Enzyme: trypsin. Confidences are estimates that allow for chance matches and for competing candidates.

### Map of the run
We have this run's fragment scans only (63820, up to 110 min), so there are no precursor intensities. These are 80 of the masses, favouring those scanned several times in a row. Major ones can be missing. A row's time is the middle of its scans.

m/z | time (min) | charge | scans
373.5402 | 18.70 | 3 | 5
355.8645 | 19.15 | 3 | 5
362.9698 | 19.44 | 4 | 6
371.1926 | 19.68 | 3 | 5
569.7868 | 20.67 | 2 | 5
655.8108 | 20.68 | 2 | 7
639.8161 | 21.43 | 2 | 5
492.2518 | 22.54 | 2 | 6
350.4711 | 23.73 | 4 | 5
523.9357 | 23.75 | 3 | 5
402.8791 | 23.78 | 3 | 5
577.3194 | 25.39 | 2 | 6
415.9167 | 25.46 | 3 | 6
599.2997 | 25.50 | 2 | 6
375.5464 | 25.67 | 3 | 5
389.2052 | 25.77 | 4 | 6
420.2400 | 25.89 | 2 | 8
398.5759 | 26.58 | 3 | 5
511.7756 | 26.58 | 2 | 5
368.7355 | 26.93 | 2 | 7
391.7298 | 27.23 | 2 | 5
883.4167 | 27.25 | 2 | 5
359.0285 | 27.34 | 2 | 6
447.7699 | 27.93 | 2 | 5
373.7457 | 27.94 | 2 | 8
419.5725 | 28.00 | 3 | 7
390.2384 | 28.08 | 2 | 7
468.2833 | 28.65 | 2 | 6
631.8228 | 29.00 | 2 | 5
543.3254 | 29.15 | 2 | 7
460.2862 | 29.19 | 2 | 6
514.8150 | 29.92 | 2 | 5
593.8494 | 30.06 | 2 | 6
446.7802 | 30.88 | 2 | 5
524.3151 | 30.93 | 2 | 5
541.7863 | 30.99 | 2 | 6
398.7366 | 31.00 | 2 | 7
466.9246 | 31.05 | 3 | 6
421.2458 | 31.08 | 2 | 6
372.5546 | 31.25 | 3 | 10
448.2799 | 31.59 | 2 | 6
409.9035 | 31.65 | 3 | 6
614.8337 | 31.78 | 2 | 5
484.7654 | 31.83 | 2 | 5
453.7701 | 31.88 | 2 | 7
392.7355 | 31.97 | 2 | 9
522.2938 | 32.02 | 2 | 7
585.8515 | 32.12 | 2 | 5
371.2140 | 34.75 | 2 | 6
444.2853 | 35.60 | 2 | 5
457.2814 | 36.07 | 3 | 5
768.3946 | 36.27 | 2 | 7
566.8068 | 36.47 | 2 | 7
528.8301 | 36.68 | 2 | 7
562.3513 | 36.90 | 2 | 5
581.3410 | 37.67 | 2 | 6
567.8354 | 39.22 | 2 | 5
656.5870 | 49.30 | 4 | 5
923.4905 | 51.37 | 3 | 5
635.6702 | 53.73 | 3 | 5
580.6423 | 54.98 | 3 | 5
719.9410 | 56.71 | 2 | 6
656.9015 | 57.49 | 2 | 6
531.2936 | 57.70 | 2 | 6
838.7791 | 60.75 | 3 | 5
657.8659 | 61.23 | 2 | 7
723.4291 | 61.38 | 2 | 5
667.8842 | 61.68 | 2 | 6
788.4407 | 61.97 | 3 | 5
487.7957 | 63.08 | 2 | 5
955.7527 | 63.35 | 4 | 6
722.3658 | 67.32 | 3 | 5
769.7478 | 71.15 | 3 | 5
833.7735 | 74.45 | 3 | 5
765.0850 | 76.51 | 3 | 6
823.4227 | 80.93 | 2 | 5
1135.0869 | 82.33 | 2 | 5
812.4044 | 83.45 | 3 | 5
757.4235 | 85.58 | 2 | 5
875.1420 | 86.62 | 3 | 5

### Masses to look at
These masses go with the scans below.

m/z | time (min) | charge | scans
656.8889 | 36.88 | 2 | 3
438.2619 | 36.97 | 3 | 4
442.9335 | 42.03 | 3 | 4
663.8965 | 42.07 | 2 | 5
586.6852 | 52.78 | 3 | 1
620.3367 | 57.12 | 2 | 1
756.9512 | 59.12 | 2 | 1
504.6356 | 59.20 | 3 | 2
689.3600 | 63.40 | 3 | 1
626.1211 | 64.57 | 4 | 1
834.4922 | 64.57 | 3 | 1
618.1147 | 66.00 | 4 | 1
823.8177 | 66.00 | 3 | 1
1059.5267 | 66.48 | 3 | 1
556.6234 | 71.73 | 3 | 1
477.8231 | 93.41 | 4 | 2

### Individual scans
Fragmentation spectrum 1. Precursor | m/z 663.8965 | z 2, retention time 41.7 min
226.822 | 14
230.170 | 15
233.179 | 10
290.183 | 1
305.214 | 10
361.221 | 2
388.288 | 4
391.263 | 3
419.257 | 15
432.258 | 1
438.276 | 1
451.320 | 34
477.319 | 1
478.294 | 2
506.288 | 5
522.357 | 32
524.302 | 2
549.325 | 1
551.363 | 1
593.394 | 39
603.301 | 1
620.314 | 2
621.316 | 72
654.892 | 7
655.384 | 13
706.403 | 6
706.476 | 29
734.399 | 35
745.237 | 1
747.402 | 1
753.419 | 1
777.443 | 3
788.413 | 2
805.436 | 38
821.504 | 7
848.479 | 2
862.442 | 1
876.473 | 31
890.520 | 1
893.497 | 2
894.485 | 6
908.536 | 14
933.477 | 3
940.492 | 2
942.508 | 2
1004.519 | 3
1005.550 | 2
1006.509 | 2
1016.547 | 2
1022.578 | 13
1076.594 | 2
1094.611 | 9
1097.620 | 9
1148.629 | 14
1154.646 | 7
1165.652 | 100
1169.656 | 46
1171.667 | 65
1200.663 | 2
Labelled peaks: 451.320 is y1+ +K(+304.21) | 522.357 is y2+ +A | 593.394 is y3+ +A | 706.476 is y4+ +I | 821.504 is y5+ +D | 908.536 is y6+ +S | 419.257 is b1+ +(+304.21)-N | 506.288 is b2+ +S | 621.316 is b3+ +D | 734.399 is b4+ +I | 805.436 is b5+ +A | 876.473 is b6+ +A | 890.520 is y6-H2O+ | 603.301 is b3-H2O+ | 788.413 is b5-NH3+ | 391.263 is a1+ | 478.294 is a2+ | 706.403 is a4+ | 777.443 is a5+ | 848.479 is a6+ | 654.892 is prec-H2O++ | 655.384 is prec-NH3++ | 305.214 is cleaved tag
Putative peptide: (+304.21)-NSDIAAK(+304.21)
Estimated confidence: 99%

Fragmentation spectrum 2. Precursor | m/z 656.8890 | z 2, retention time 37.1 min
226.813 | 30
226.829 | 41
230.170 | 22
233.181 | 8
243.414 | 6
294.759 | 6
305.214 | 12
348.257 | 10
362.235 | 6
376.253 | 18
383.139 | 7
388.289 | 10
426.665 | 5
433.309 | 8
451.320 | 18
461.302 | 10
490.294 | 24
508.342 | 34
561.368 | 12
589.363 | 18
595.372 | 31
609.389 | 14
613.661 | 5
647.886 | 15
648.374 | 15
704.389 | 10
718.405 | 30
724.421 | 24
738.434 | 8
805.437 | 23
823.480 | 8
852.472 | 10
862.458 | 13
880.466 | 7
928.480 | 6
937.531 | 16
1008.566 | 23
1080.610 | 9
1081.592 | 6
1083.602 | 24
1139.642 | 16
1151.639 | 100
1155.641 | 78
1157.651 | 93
Labelled peaks: 451.320 is y1+ +K(+304.21) | 508.342 is y2+ +G | 595.372 is y3+ +S | 724.421 is y4+ +E | 823.480 is y5+ +V | 937.531 is y6+ +N | 376.253 is b1+ +(+304.21)-A | 490.294 is b2+ +N | 589.363 is b3+ +V | 718.405 is b4+ +E | 805.437 is b5+ +S | 862.458 is b6+ +G | 433.309 is y1-H2O+ | 348.257 is a1+ | 561.368 is a3+ | 647.886 is prec-H2O++ | 648.374 is prec-NH3++ | 305.214 is cleaved tag
Putative peptide: (+304.21)-ANVESGK(+304.21)
Estimated confidence: 99%
Further peaks fit a co-eluting peptide: (+304.21)-GVNETGK(+304.21), charge 2, m/z 656.89; its peaks: 461.302 is b2+ | 609.389 is y3+ | 704.389 is b4+ | 738.434 is y4+ | 852.472 is y5+

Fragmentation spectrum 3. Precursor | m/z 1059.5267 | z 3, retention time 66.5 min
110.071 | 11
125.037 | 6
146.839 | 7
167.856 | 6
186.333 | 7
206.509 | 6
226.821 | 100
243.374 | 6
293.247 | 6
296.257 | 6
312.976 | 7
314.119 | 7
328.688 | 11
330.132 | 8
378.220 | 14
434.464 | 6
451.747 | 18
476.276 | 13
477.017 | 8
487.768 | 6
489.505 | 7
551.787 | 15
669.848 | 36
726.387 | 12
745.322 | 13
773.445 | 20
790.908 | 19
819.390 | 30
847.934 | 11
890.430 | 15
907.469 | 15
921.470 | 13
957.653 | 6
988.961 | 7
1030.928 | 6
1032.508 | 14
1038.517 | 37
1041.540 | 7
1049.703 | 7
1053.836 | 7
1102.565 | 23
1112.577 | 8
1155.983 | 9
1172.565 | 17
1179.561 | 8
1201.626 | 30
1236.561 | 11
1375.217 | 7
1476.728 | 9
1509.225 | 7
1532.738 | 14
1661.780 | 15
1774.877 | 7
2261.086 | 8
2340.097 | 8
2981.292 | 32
Labelled peaks: 819.390 is y9+ | 890.430 is y10+ +A | 1032.508 is y12+ +AA | 1236.561 is y14+ +GM(+15.99) | 476.276 is b2+ +(+304.21)-GN | 773.445 is b5+ +PTV | 1102.565 is b8+ +EAE | 1201.626 is b9+ +V | 669.848 is b10++ +H | 726.387 is b11++ +L | 790.908 is b12++ +E | 847.934 is b14++ +GG | 921.470 is b15++ +F | 1172.565 is y14-CH4SO+ | 1532.738 is y18-CH4SO+ | 1661.780 is y19-CH4SO+ | 2340.097 is y25-CH4SO+ | 1053.836 is prec-NH3+++ | 110.071 is H immonium
Putative peptide: (+304.21)-GNPTVEAEVHLEGGFVGM(+15.99)AAAPSGASTGSR
Estimated confidence: 90%

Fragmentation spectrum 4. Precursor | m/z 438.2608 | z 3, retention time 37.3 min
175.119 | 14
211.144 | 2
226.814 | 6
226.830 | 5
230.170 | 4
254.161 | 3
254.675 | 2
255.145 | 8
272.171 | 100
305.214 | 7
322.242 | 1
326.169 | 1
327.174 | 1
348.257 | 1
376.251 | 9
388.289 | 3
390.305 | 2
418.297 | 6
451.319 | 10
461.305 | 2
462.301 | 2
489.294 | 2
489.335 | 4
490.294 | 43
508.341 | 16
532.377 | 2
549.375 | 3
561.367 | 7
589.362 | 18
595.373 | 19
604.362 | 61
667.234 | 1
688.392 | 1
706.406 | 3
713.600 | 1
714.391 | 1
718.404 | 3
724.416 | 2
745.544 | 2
Same neutral mass as scan 2, at another charge and at about the same time. The peaks in common include scan 2's b1+, b2+, b3+, b4+, y1+, y2+, y3+ and y4+.
Labelled peaks: 451.319 is y1+ +K(+304.21) | 508.341 is y2+ +G | 254.675 is y2++ | 595.373 is y3+ +S | 724.416 is y4+ +E | 376.251 is b1+ +(+304.21)-A | 490.294 is b2+ +N | 589.362 is b3+ +V | 718.404 is b4+ +E | 706.406 is y4-H2O+ | 348.257 is a1+ | 462.301 is a2+ | 561.367 is a3+ | 305.214 is cleaved tag
Putative peptide: (+304.21)-ANVESGK(+304.21)
Estimated confidence: 99%

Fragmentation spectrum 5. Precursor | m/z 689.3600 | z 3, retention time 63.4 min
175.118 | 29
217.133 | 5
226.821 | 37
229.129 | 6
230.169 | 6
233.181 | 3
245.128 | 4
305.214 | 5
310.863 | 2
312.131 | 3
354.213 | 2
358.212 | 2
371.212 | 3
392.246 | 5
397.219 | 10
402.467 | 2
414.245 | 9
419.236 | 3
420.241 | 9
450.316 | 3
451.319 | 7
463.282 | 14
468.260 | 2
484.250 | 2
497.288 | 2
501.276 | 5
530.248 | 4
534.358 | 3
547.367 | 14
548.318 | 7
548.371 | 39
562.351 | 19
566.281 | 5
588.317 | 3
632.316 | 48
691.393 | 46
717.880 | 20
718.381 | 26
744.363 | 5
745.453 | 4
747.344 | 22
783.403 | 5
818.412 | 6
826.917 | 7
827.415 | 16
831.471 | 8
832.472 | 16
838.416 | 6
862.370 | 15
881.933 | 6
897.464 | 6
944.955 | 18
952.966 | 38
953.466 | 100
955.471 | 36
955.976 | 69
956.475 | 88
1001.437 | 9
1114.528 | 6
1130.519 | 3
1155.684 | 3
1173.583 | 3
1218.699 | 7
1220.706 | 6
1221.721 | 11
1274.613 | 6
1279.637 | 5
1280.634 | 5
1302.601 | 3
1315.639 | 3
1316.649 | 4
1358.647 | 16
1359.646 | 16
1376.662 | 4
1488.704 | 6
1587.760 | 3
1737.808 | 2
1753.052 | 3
Labelled peaks: 175.118 is y1+ +R | 414.245 is y4+ +PAA | 501.276 is y5+ +S | 632.316 is y6+ +M | 747.344 is y7+ +D | 862.370 is y8+ +D | 566.281 is y10++ +IR | 392.246 is b1+ +(+304.21)-S | 463.282 is b2+ +A | 562.351 is b3+ +V | 691.393 is b4+ +E | 717.880 is b10++ | 783.403 is b11++ +M | 826.917 is b12++ +S | 229.129 is y2-NH3+ | 397.219 is y4-NH3+ | 484.250 is y5-NH3+ | 1001.437 is y9-NH3+ | 1114.528 is y10-NH3+ | 1358.647 is y12-NH3+ | 534.358 is a3+ | 358.212 is int PFI | 744.363 is int PFIRDD | 305.214 is cleaved tag | 718.381 is b10++ 13C | 1359.646 is y12-NH3+ 13C
Putative peptide: (+304.21)-SAVEPFIRDDMSPAAR
Estimated confidence: 99%

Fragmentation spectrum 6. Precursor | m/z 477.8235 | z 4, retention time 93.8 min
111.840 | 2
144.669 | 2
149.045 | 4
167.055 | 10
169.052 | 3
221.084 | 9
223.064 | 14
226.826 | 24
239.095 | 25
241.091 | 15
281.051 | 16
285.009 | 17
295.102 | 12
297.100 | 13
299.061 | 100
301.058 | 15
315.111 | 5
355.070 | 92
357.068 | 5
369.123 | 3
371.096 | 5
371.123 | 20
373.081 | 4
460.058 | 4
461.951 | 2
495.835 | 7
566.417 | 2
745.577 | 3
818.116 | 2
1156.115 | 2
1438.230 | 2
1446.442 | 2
Labelled peaks: no assignments
Putative peptide: none found

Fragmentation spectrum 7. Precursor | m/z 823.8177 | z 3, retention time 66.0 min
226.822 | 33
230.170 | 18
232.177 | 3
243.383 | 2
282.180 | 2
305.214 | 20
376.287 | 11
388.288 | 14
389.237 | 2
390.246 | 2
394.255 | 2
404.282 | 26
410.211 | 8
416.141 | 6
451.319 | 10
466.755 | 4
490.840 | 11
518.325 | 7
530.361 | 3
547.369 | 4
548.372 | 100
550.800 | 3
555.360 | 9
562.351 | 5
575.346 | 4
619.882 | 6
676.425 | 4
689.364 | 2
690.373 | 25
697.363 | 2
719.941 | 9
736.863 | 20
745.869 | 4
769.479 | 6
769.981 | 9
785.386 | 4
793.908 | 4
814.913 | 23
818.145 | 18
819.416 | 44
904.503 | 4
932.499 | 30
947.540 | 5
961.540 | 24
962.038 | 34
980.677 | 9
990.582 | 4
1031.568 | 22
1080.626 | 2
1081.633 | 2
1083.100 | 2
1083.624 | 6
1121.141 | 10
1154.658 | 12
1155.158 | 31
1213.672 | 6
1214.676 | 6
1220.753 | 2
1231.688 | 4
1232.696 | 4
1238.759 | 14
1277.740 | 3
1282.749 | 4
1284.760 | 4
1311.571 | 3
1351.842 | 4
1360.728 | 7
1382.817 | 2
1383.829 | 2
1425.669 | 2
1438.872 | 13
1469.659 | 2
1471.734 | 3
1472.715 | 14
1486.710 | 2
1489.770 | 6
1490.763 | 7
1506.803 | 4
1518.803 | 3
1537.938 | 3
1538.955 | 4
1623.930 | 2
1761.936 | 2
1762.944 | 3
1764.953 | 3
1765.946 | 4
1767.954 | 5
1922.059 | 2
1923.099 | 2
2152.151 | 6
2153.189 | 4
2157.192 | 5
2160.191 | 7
Labelled peaks: 451.319 is y1+ +K(+304.21) | 548.372 is y2+ +P | 980.677 is y3+ +K(+304.21) | 490.840 is y3++ | 555.360 is y4++ +E | 1238.759 is y5+ +E | 619.882 is y5++ | 1351.842 is y6+ +I | 676.425 is y6++ | 1438.872 is y7+ +S | 719.941 is y7++ | 1537.938 is y8+ +V | 769.479 is y8++ | 404.282 is b1+ +(+304.21)-V | 518.325 is b2+ +N | 575.346 is b3+ +G | 690.373 is b4+ +D | 819.416 is b5+ +E | 932.499 is b6+ +I | 1031.568 is b7+ +V | 1231.688 is b9+ +SI | 1360.728 is b10+ +E | 1489.770 is b11+ +E | 1922.059 is b12+ +K(+304.21) | 961.540 is b12++ | 530.361 is y2-H2O+ | 1220.753 is y5-H2O+ | 1213.672 is b9-H2O+ | 376.287 is a1+ | 904.503 is a6+ | 818.145 is prec-NH3+++ | 416.141 is int NGDE | 562.351 is int EK(+304.21) | 305.214 is cleaved tag | 769.981 is y8++ 13C | 962.038 is b12++ 13C | 1214.676 is b9-H2O+ 13C | 1232.696 is b9+ 13C | 1490.763 is b11+ 13C | 1538.955 is y8+ 13C
Putative peptide: (+304.21)-VNGDEIVSIEEK(+304.21)PK(+304.21)
Estimated confidence: 99%

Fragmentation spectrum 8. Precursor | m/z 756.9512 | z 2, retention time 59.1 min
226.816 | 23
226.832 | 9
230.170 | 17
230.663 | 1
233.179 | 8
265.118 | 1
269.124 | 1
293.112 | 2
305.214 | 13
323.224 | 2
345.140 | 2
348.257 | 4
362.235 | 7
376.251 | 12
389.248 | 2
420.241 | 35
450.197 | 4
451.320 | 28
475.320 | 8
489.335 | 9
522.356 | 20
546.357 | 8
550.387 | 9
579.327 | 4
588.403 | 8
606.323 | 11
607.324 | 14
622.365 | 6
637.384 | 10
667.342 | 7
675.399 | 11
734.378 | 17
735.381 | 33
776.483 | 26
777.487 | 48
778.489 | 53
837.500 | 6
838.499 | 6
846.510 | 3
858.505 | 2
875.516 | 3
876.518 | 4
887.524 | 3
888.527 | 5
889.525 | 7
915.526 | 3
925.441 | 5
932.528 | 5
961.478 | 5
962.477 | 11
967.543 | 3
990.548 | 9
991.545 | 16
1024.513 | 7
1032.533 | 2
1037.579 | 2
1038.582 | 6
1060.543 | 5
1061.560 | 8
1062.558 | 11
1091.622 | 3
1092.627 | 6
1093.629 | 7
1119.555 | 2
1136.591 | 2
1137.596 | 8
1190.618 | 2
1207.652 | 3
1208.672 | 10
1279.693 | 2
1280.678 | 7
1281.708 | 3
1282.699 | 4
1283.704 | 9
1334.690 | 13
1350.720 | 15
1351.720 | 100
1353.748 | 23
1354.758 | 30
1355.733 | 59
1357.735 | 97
Labelled peaks: 451.320 is y1+ +K(+304.21) | 522.356 is y2+ +A | 637.384 is y3+ +D | 837.500 is y5+ +SI | 1037.579 is y7+ +AE | 362.235 is b1+ +(+304.21)-G | 475.320 is b2+ +L | 546.357 is b3+ +A | 675.399 is b4+ +E | 875.516 is b6+ +SI | 990.548 is b7+ +D | 305.214 is cleaved tag | 838.499 is y5+ 13C | 876.518 is b6+ 13C | 991.545 is b7+ 13C | 1038.582 is y7+ 13C
Putative peptide: (+304.21)-GLAESIDAK(+304.21) picked at isotope +1
Estimated confidence: 40%
Runners-up: (+304.21)-GLAESLDAK(+304.21) picked at isotope +1 40%; none of these 20%
These differ only by I and L, which have the same mass.

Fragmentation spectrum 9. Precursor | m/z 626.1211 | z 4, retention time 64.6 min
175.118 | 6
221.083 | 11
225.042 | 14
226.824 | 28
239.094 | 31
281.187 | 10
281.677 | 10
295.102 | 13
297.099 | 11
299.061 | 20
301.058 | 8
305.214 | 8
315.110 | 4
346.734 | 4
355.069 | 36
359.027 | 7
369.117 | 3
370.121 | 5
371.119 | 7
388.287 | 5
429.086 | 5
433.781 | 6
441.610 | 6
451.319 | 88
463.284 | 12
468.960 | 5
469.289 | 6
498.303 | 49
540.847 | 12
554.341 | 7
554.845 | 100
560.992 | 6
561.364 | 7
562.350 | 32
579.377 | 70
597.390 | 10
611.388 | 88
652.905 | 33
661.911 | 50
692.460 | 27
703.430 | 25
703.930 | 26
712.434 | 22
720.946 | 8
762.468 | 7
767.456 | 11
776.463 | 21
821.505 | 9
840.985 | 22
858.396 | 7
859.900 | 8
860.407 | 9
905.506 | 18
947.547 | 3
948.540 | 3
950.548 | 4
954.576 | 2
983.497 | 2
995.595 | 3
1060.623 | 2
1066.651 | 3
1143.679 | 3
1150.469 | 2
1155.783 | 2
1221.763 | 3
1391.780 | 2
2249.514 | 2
Labelled peaks: 451.319 is y1+ +K(+304.21) | 579.377 is y2+ +Q | 692.460 is y3+ +L | 346.734 is y3++ | 821.505 is y4+ +E | 950.548 is y5+ +E | 433.781 is b2++ +(+304.21)-K(+304.21)E | 995.595 is b3+ +E | 498.303 is b3++ | 554.845 is b4++ +L | 1221.763 is b5+ +L | 611.388 is b5++ | 661.911 is b6++ +T | 712.434 is b7++ +T | 776.463 is b8++ +Q | 840.985 is b9++ +E | 905.506 is b10++ +E | 561.364 is y2-H2O+ | 562.350 is y2-NH3+ | 281.677 is y2-NH3++ | 652.905 is b6-H2O++ | 703.430 is b7-H2O++ | 767.456 is b8-H2O++ | 305.214 is cleaved tag | 703.930 is b7-H2O++ 13C
Putative peptide: (+304.21)-K(+304.21)EELLTTQEELQK(+304.21)
Estimated confidence: 99%

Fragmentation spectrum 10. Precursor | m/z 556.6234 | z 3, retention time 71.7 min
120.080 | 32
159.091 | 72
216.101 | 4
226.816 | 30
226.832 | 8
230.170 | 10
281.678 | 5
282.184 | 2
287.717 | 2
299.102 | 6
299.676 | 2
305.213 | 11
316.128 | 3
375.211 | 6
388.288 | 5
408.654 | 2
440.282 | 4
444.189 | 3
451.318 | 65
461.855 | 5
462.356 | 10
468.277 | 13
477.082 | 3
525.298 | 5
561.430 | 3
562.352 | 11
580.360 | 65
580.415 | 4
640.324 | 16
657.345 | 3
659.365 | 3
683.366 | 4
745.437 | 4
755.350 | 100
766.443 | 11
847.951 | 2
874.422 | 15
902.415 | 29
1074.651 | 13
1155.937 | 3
Labelled peaks: 451.318 is y1+ +K(+304.21) | 580.360 is y2+ +E | 766.443 is y3+ +W | 468.277 is b1+ +(+304.21)-Y | 525.298 is b2+ +G | 640.324 is b3+ +D | 755.350 is b4+ +D | 902.415 is b5+ +F | 562.352 is y2-H2O+ | 281.678 is y2-H2O++ | 375.211 is y3-NH3++ | 440.282 is a1+ | 874.422 is a5+ | 316.128 is int WE | 120.080 is F immonium | 159.091 is W immonium | 305.213 is cleaved tag
Putative peptide: (+304.21)-YGDDFWEK(+304.21)
Estimated confidence: 99%

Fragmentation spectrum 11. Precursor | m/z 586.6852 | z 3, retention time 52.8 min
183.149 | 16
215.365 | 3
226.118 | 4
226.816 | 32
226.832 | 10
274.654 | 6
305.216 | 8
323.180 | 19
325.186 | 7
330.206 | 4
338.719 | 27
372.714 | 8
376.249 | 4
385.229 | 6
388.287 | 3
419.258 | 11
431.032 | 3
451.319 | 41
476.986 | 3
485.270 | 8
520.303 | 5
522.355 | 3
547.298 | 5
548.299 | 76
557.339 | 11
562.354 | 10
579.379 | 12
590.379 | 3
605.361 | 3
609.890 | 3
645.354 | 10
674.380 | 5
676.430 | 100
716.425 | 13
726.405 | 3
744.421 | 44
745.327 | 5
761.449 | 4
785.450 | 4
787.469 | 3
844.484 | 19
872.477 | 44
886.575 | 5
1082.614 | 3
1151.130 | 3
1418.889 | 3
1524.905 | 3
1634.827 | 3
Labelled peaks: 451.319 is y1+ +K(+304.21) | 579.379 is y2+ +Q | 676.430 is y3+ +P | 338.719 is y3++ | 886.575 is y5+ +PI | 419.258 is b1+ +(+304.21)-N | 548.299 is b2+ +E | 645.354 is b3+ +P | 744.421 is b4+ +V | 872.477 is b5+ +Q | 1082.614 is b7+ +PI | 562.354 is y2-NH3+ | 330.206 is y3-NH3++ | 726.405 is b4-H2O+ | 520.303 is a2+ | 716.425 is a4+ | 844.484 is a5+ | 226.118 is int QP | 325.186 is int PVQ | 305.216 is cleaved tag
Putative peptide: (+304.21)-NEPVQPIPQK(+304.21)
Estimated confidence: 99%

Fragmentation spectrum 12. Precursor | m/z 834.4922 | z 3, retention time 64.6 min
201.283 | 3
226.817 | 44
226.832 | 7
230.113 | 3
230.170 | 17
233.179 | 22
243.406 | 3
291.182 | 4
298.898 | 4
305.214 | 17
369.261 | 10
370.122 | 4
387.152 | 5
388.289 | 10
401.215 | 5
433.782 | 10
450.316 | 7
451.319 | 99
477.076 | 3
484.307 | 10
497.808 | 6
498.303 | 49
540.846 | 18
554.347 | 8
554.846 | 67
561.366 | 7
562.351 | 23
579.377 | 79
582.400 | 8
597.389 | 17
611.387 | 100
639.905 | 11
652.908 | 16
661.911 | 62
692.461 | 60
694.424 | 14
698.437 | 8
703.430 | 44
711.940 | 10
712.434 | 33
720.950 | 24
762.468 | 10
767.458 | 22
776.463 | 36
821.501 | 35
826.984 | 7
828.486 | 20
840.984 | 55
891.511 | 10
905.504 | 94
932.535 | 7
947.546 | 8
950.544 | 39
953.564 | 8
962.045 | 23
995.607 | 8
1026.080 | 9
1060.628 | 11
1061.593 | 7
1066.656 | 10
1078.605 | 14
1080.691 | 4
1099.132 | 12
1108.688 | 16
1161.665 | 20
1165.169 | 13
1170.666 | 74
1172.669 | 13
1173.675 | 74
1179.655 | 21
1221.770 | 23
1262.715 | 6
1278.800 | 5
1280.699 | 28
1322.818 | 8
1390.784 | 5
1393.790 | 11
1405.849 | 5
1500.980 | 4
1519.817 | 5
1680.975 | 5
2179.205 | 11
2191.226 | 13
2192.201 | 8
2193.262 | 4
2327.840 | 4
Same neutral mass as scan 9, in a different charge state and at about the same time. Recurring here: scan 9's b8++, b9++, b10++, y1+, y2+, y3+, y4+ and y5+.
Labelled peaks: 451.319 is y1+ +K(+304.21) | 579.377 is y2+ +Q | 692.461 is y3+ +L | 821.501 is y4+ +E | 950.544 is y5+ +E | 1078.605 is y6+ +Q | 1179.655 is y7+ +T | 1280.699 is y8+ +T | 1393.790 is y9+ +L | 369.261 is b1++ +(+304.21)-K(+304.21) | 433.782 is b2++ +E | 995.607 is b3+ +E | 498.303 is b3++ | 1108.688 is b4+ +L | 554.846 is b4++ | 1221.770 is b5+ +L | 611.387 is b5++ | 1322.818 is b6+ +T | 661.911 is b6++ | 712.434 is b7++ +T | 776.463 is b8++ +Q | 1680.975 is b9+ +E | 840.984 is b9++ | 905.504 is b10++ +E | 962.045 is b11++ +L | 1026.080 is b12++ +Q | 561.366 is y2-H2O+ | 562.351 is y2-NH3+ | 932.535 is y5-H2O+ | 652.908 is b6-H2O++ | 1405.849 is b7-H2O+ | 703.430 is b7-H2O++ | 767.458 is b8-H2O++ | 1080.691 is a4+ | 828.486 is prec-H2O+++ | 230.113 is int TQ | 387.152 is int QEE | 305.214 is cleaved tag
Putative peptide: (+304.21)-K(+304.21)EELLTTQEELQK(+304.21)
Estimated confidence: 99%

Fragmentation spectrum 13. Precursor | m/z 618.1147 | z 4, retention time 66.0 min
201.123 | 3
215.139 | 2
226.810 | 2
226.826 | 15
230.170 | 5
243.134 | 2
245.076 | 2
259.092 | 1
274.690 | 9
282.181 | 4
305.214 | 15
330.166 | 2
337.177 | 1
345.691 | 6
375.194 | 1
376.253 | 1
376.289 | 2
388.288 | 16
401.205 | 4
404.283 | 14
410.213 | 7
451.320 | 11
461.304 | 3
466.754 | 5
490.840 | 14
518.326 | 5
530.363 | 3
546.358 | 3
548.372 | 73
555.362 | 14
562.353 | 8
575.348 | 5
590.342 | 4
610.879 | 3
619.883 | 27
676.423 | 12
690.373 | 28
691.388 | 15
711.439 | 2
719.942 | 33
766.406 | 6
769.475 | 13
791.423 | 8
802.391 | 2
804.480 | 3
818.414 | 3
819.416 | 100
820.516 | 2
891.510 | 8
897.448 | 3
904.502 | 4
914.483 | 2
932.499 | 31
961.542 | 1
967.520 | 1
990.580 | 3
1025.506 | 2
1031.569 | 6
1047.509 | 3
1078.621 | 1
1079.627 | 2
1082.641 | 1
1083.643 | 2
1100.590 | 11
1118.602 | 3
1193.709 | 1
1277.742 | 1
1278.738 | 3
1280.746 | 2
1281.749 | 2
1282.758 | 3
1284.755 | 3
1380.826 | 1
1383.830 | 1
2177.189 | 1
The same neutral mass as scan 7, in a different charge state and at about the same time. Shared peaks include that scan's y1+, y2+, y3++, y4++, y5++, y6++, y7++ and y8++.
Labelled peaks: 451.320 is y1+ +K(+304.21) | 548.372 is y2+ +P | 274.690 is y2++ | 490.840 is y3++ +K(+304.21) | 555.362 is y4++ +E | 619.883 is y5++ +E | 676.423 is y6++ +I | 719.942 is y7++ +S | 769.475 is y8++ +V | 404.283 is b1+ +(+304.21)-V | 518.326 is b2+ +N | 575.348 is b3+ +G | 690.373 is b4+ +D | 819.416 is b5+ +E | 932.499 is b6+ +I | 1031.569 is b7+ +V | 1118.602 is b8+ +S | 961.542 is b12++ | 530.363 is y2-H2O+ | 546.358 is y4-H2O++ | 610.879 is y5-H2O++ | 802.391 is b5-NH3+ | 914.483 is b6-H2O+ | 1100.590 is b8-H2O+ | 376.289 is a1+ | 791.423 is a5+ | 904.502 is a6+ | 201.123 is int SI | 215.139 is int EI-CO | 243.134 is int EI | 245.076 is int DE | 259.092 is int EE | 330.166 is int SIE | 562.353 is int EK(+304.21) | 804.480 is int IEEK(+304.21) | 305.214 is cleaved tag
Putative peptide: (+304.21)-VNGDEIVSIEEK(+304.21)PK(+304.21)
Estimated confidence: 99%

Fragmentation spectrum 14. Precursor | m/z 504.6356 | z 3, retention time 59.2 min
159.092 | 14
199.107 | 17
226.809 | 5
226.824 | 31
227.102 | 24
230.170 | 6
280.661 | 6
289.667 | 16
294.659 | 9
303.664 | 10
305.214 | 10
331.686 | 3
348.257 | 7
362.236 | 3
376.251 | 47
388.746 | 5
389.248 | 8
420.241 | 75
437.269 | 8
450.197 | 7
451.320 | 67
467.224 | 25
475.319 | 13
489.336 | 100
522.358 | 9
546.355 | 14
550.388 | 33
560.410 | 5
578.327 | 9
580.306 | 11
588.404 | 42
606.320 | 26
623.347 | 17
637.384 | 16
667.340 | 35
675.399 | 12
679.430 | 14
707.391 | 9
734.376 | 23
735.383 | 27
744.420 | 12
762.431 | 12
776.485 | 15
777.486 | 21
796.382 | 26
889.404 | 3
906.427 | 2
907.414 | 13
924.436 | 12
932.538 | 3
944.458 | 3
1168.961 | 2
Labelled peaks: 451.320 is y1+ +K(+304.21) | 522.358 is y2+ +A | 637.384 is y3+ +D | 362.236 is b1+ +(+304.21)-G | 475.319 is b2+ +L | 546.355 is b3+ +A | 675.399 is b4+ +E | 762.431 is b5+ +S | 744.420 is b5-H2O+ | 305.214 is cleaved tag
Putative peptide: (+304.21)-GLAESIDAK(+304.21)
Estimated confidence: 65%
Runners-up: (+304.21)-GLAESLDAK(+304.21) 35%
These differ only by I and L, which have the same mass.
Further peaks fit a co-eluting peptide: (+304.21)-ALVQESIYER, charge 3, m/z 504.62; its peaks: 467.224 is y3+ | 489.336 is b2+ | 580.306 is y4+ | 588.404 is b3+ | 667.340 is y5+ | 796.382 is y6+ | 924.436 is y7+ | 932.538 is b6+

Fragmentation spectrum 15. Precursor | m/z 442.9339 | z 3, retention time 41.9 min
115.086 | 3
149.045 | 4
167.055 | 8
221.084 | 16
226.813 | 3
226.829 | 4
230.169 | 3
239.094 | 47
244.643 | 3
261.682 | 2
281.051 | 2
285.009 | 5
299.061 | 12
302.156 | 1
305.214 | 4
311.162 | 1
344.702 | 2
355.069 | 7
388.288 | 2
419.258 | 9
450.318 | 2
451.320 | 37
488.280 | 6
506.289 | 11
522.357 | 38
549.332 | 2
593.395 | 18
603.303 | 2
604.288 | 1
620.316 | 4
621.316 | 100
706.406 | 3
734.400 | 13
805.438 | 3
Same neutral mass as scan 1, in a different charge state and at about the same time. Shared peaks include scan 1's b1+, b2+, b3+, b4+, b5+, y1+, y2+ and y3+.
Labelled peaks: 451.320 is y1+ +K(+304.21) | 522.357 is y2+ +A | 261.682 is y2++ | 593.395 is y3+ +A | 419.258 is b1+ +(+304.21)-N | 506.289 is b2+ +S | 621.316 is b3+ +D | 734.400 is b4+ +I | 805.438 is b5+ +A | 488.280 is b2-H2O+ | 603.303 is b3-H2O+ | 604.288 is b3-NH3+ | 706.406 is a4+ | 305.214 is cleaved tag
Putative peptide: (+304.21)-NSDIAAK(+304.21)
Estimated confidence: 99%

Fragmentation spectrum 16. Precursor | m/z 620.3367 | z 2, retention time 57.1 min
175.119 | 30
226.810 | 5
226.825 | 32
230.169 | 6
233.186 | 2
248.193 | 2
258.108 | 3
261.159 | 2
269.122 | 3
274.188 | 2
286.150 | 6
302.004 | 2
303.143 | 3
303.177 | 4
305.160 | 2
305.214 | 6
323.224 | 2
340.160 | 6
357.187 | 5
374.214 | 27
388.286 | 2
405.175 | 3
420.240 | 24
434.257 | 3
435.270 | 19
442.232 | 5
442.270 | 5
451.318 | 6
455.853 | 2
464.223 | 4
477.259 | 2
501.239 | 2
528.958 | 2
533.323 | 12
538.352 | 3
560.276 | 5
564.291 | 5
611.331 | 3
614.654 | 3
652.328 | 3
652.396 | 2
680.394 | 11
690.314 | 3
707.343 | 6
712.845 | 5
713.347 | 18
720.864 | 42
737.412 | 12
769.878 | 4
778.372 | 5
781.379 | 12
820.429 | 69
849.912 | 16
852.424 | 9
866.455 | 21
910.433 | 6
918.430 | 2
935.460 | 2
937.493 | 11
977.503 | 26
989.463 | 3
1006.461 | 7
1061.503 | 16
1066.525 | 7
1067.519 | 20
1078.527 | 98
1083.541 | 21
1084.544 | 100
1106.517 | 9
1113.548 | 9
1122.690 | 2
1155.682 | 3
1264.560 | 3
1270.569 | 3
Labelled peaks: 175.119 is y1+ +R | 303.177 is y2+ +Q | 374.214 is y3+ +A | 560.276 is y5+ +GE | 707.343 is y6+ +F | 820.429 is y7+ +L | 420.240 is b1+ +(+304.21)-D | 533.323 is b2+ +L | 680.394 is b3+ +F | 737.412 is b4+ +G | 866.455 is b5+ +E | 937.493 is b6+ +A | 286.150 is y2-NH3+ | 357.187 is y3-NH3+ | 690.314 is y6-NH3+ | 652.396 is a3+ | 611.331 is prec-H2O++ | 258.108 is int GEA | 405.175 is int FGEA | 305.214 is cleaved tag
Putative peptide: (+304.21)-DLFGEAQR
Estimated confidence: 99%

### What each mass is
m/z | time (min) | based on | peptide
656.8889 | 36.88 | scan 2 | (+304.21)-ANVESGK(+304.21)
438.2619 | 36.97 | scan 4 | (+304.21)-ANVESGK(+304.21)
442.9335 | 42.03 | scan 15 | (+304.21)-NSDIAAK(+304.21)
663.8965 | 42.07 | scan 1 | (+304.21)-NSDIAAK(+304.21)
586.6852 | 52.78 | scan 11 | (+304.21)-NEPVQPIPQK(+304.21)
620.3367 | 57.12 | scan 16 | (+304.21)-DLFGEAQR
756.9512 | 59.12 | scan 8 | (+304.21)-GLAESIDAK(+304.21) picked at isotope +1 (only a guess)
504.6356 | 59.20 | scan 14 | (+304.21)-GLAESIDAK(+304.21) (I or L uncertain)
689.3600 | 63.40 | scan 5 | (+304.21)-SAVEPFIRDDMSPAAR
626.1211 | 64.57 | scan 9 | (+304.21)-K(+304.21)EELLTTQEELQK(+304.21)
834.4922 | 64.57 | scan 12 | (+304.21)-K(+304.21)EELLTTQEELQK(+304.21)
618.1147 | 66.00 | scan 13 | (+304.21)-VNGDEIVSIEEK(+304.21)PK(+304.21)
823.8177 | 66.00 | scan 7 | (+304.21)-VNGDEIVSIEEK(+304.21)PK(+304.21)
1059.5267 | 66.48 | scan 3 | (+304.21)-GNPTVEAEVHLEGGFVGM(+15.99)AAAPSGASTGSR
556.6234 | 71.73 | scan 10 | (+304.21)-YGDDFWEK(+304.21)
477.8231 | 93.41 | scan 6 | no label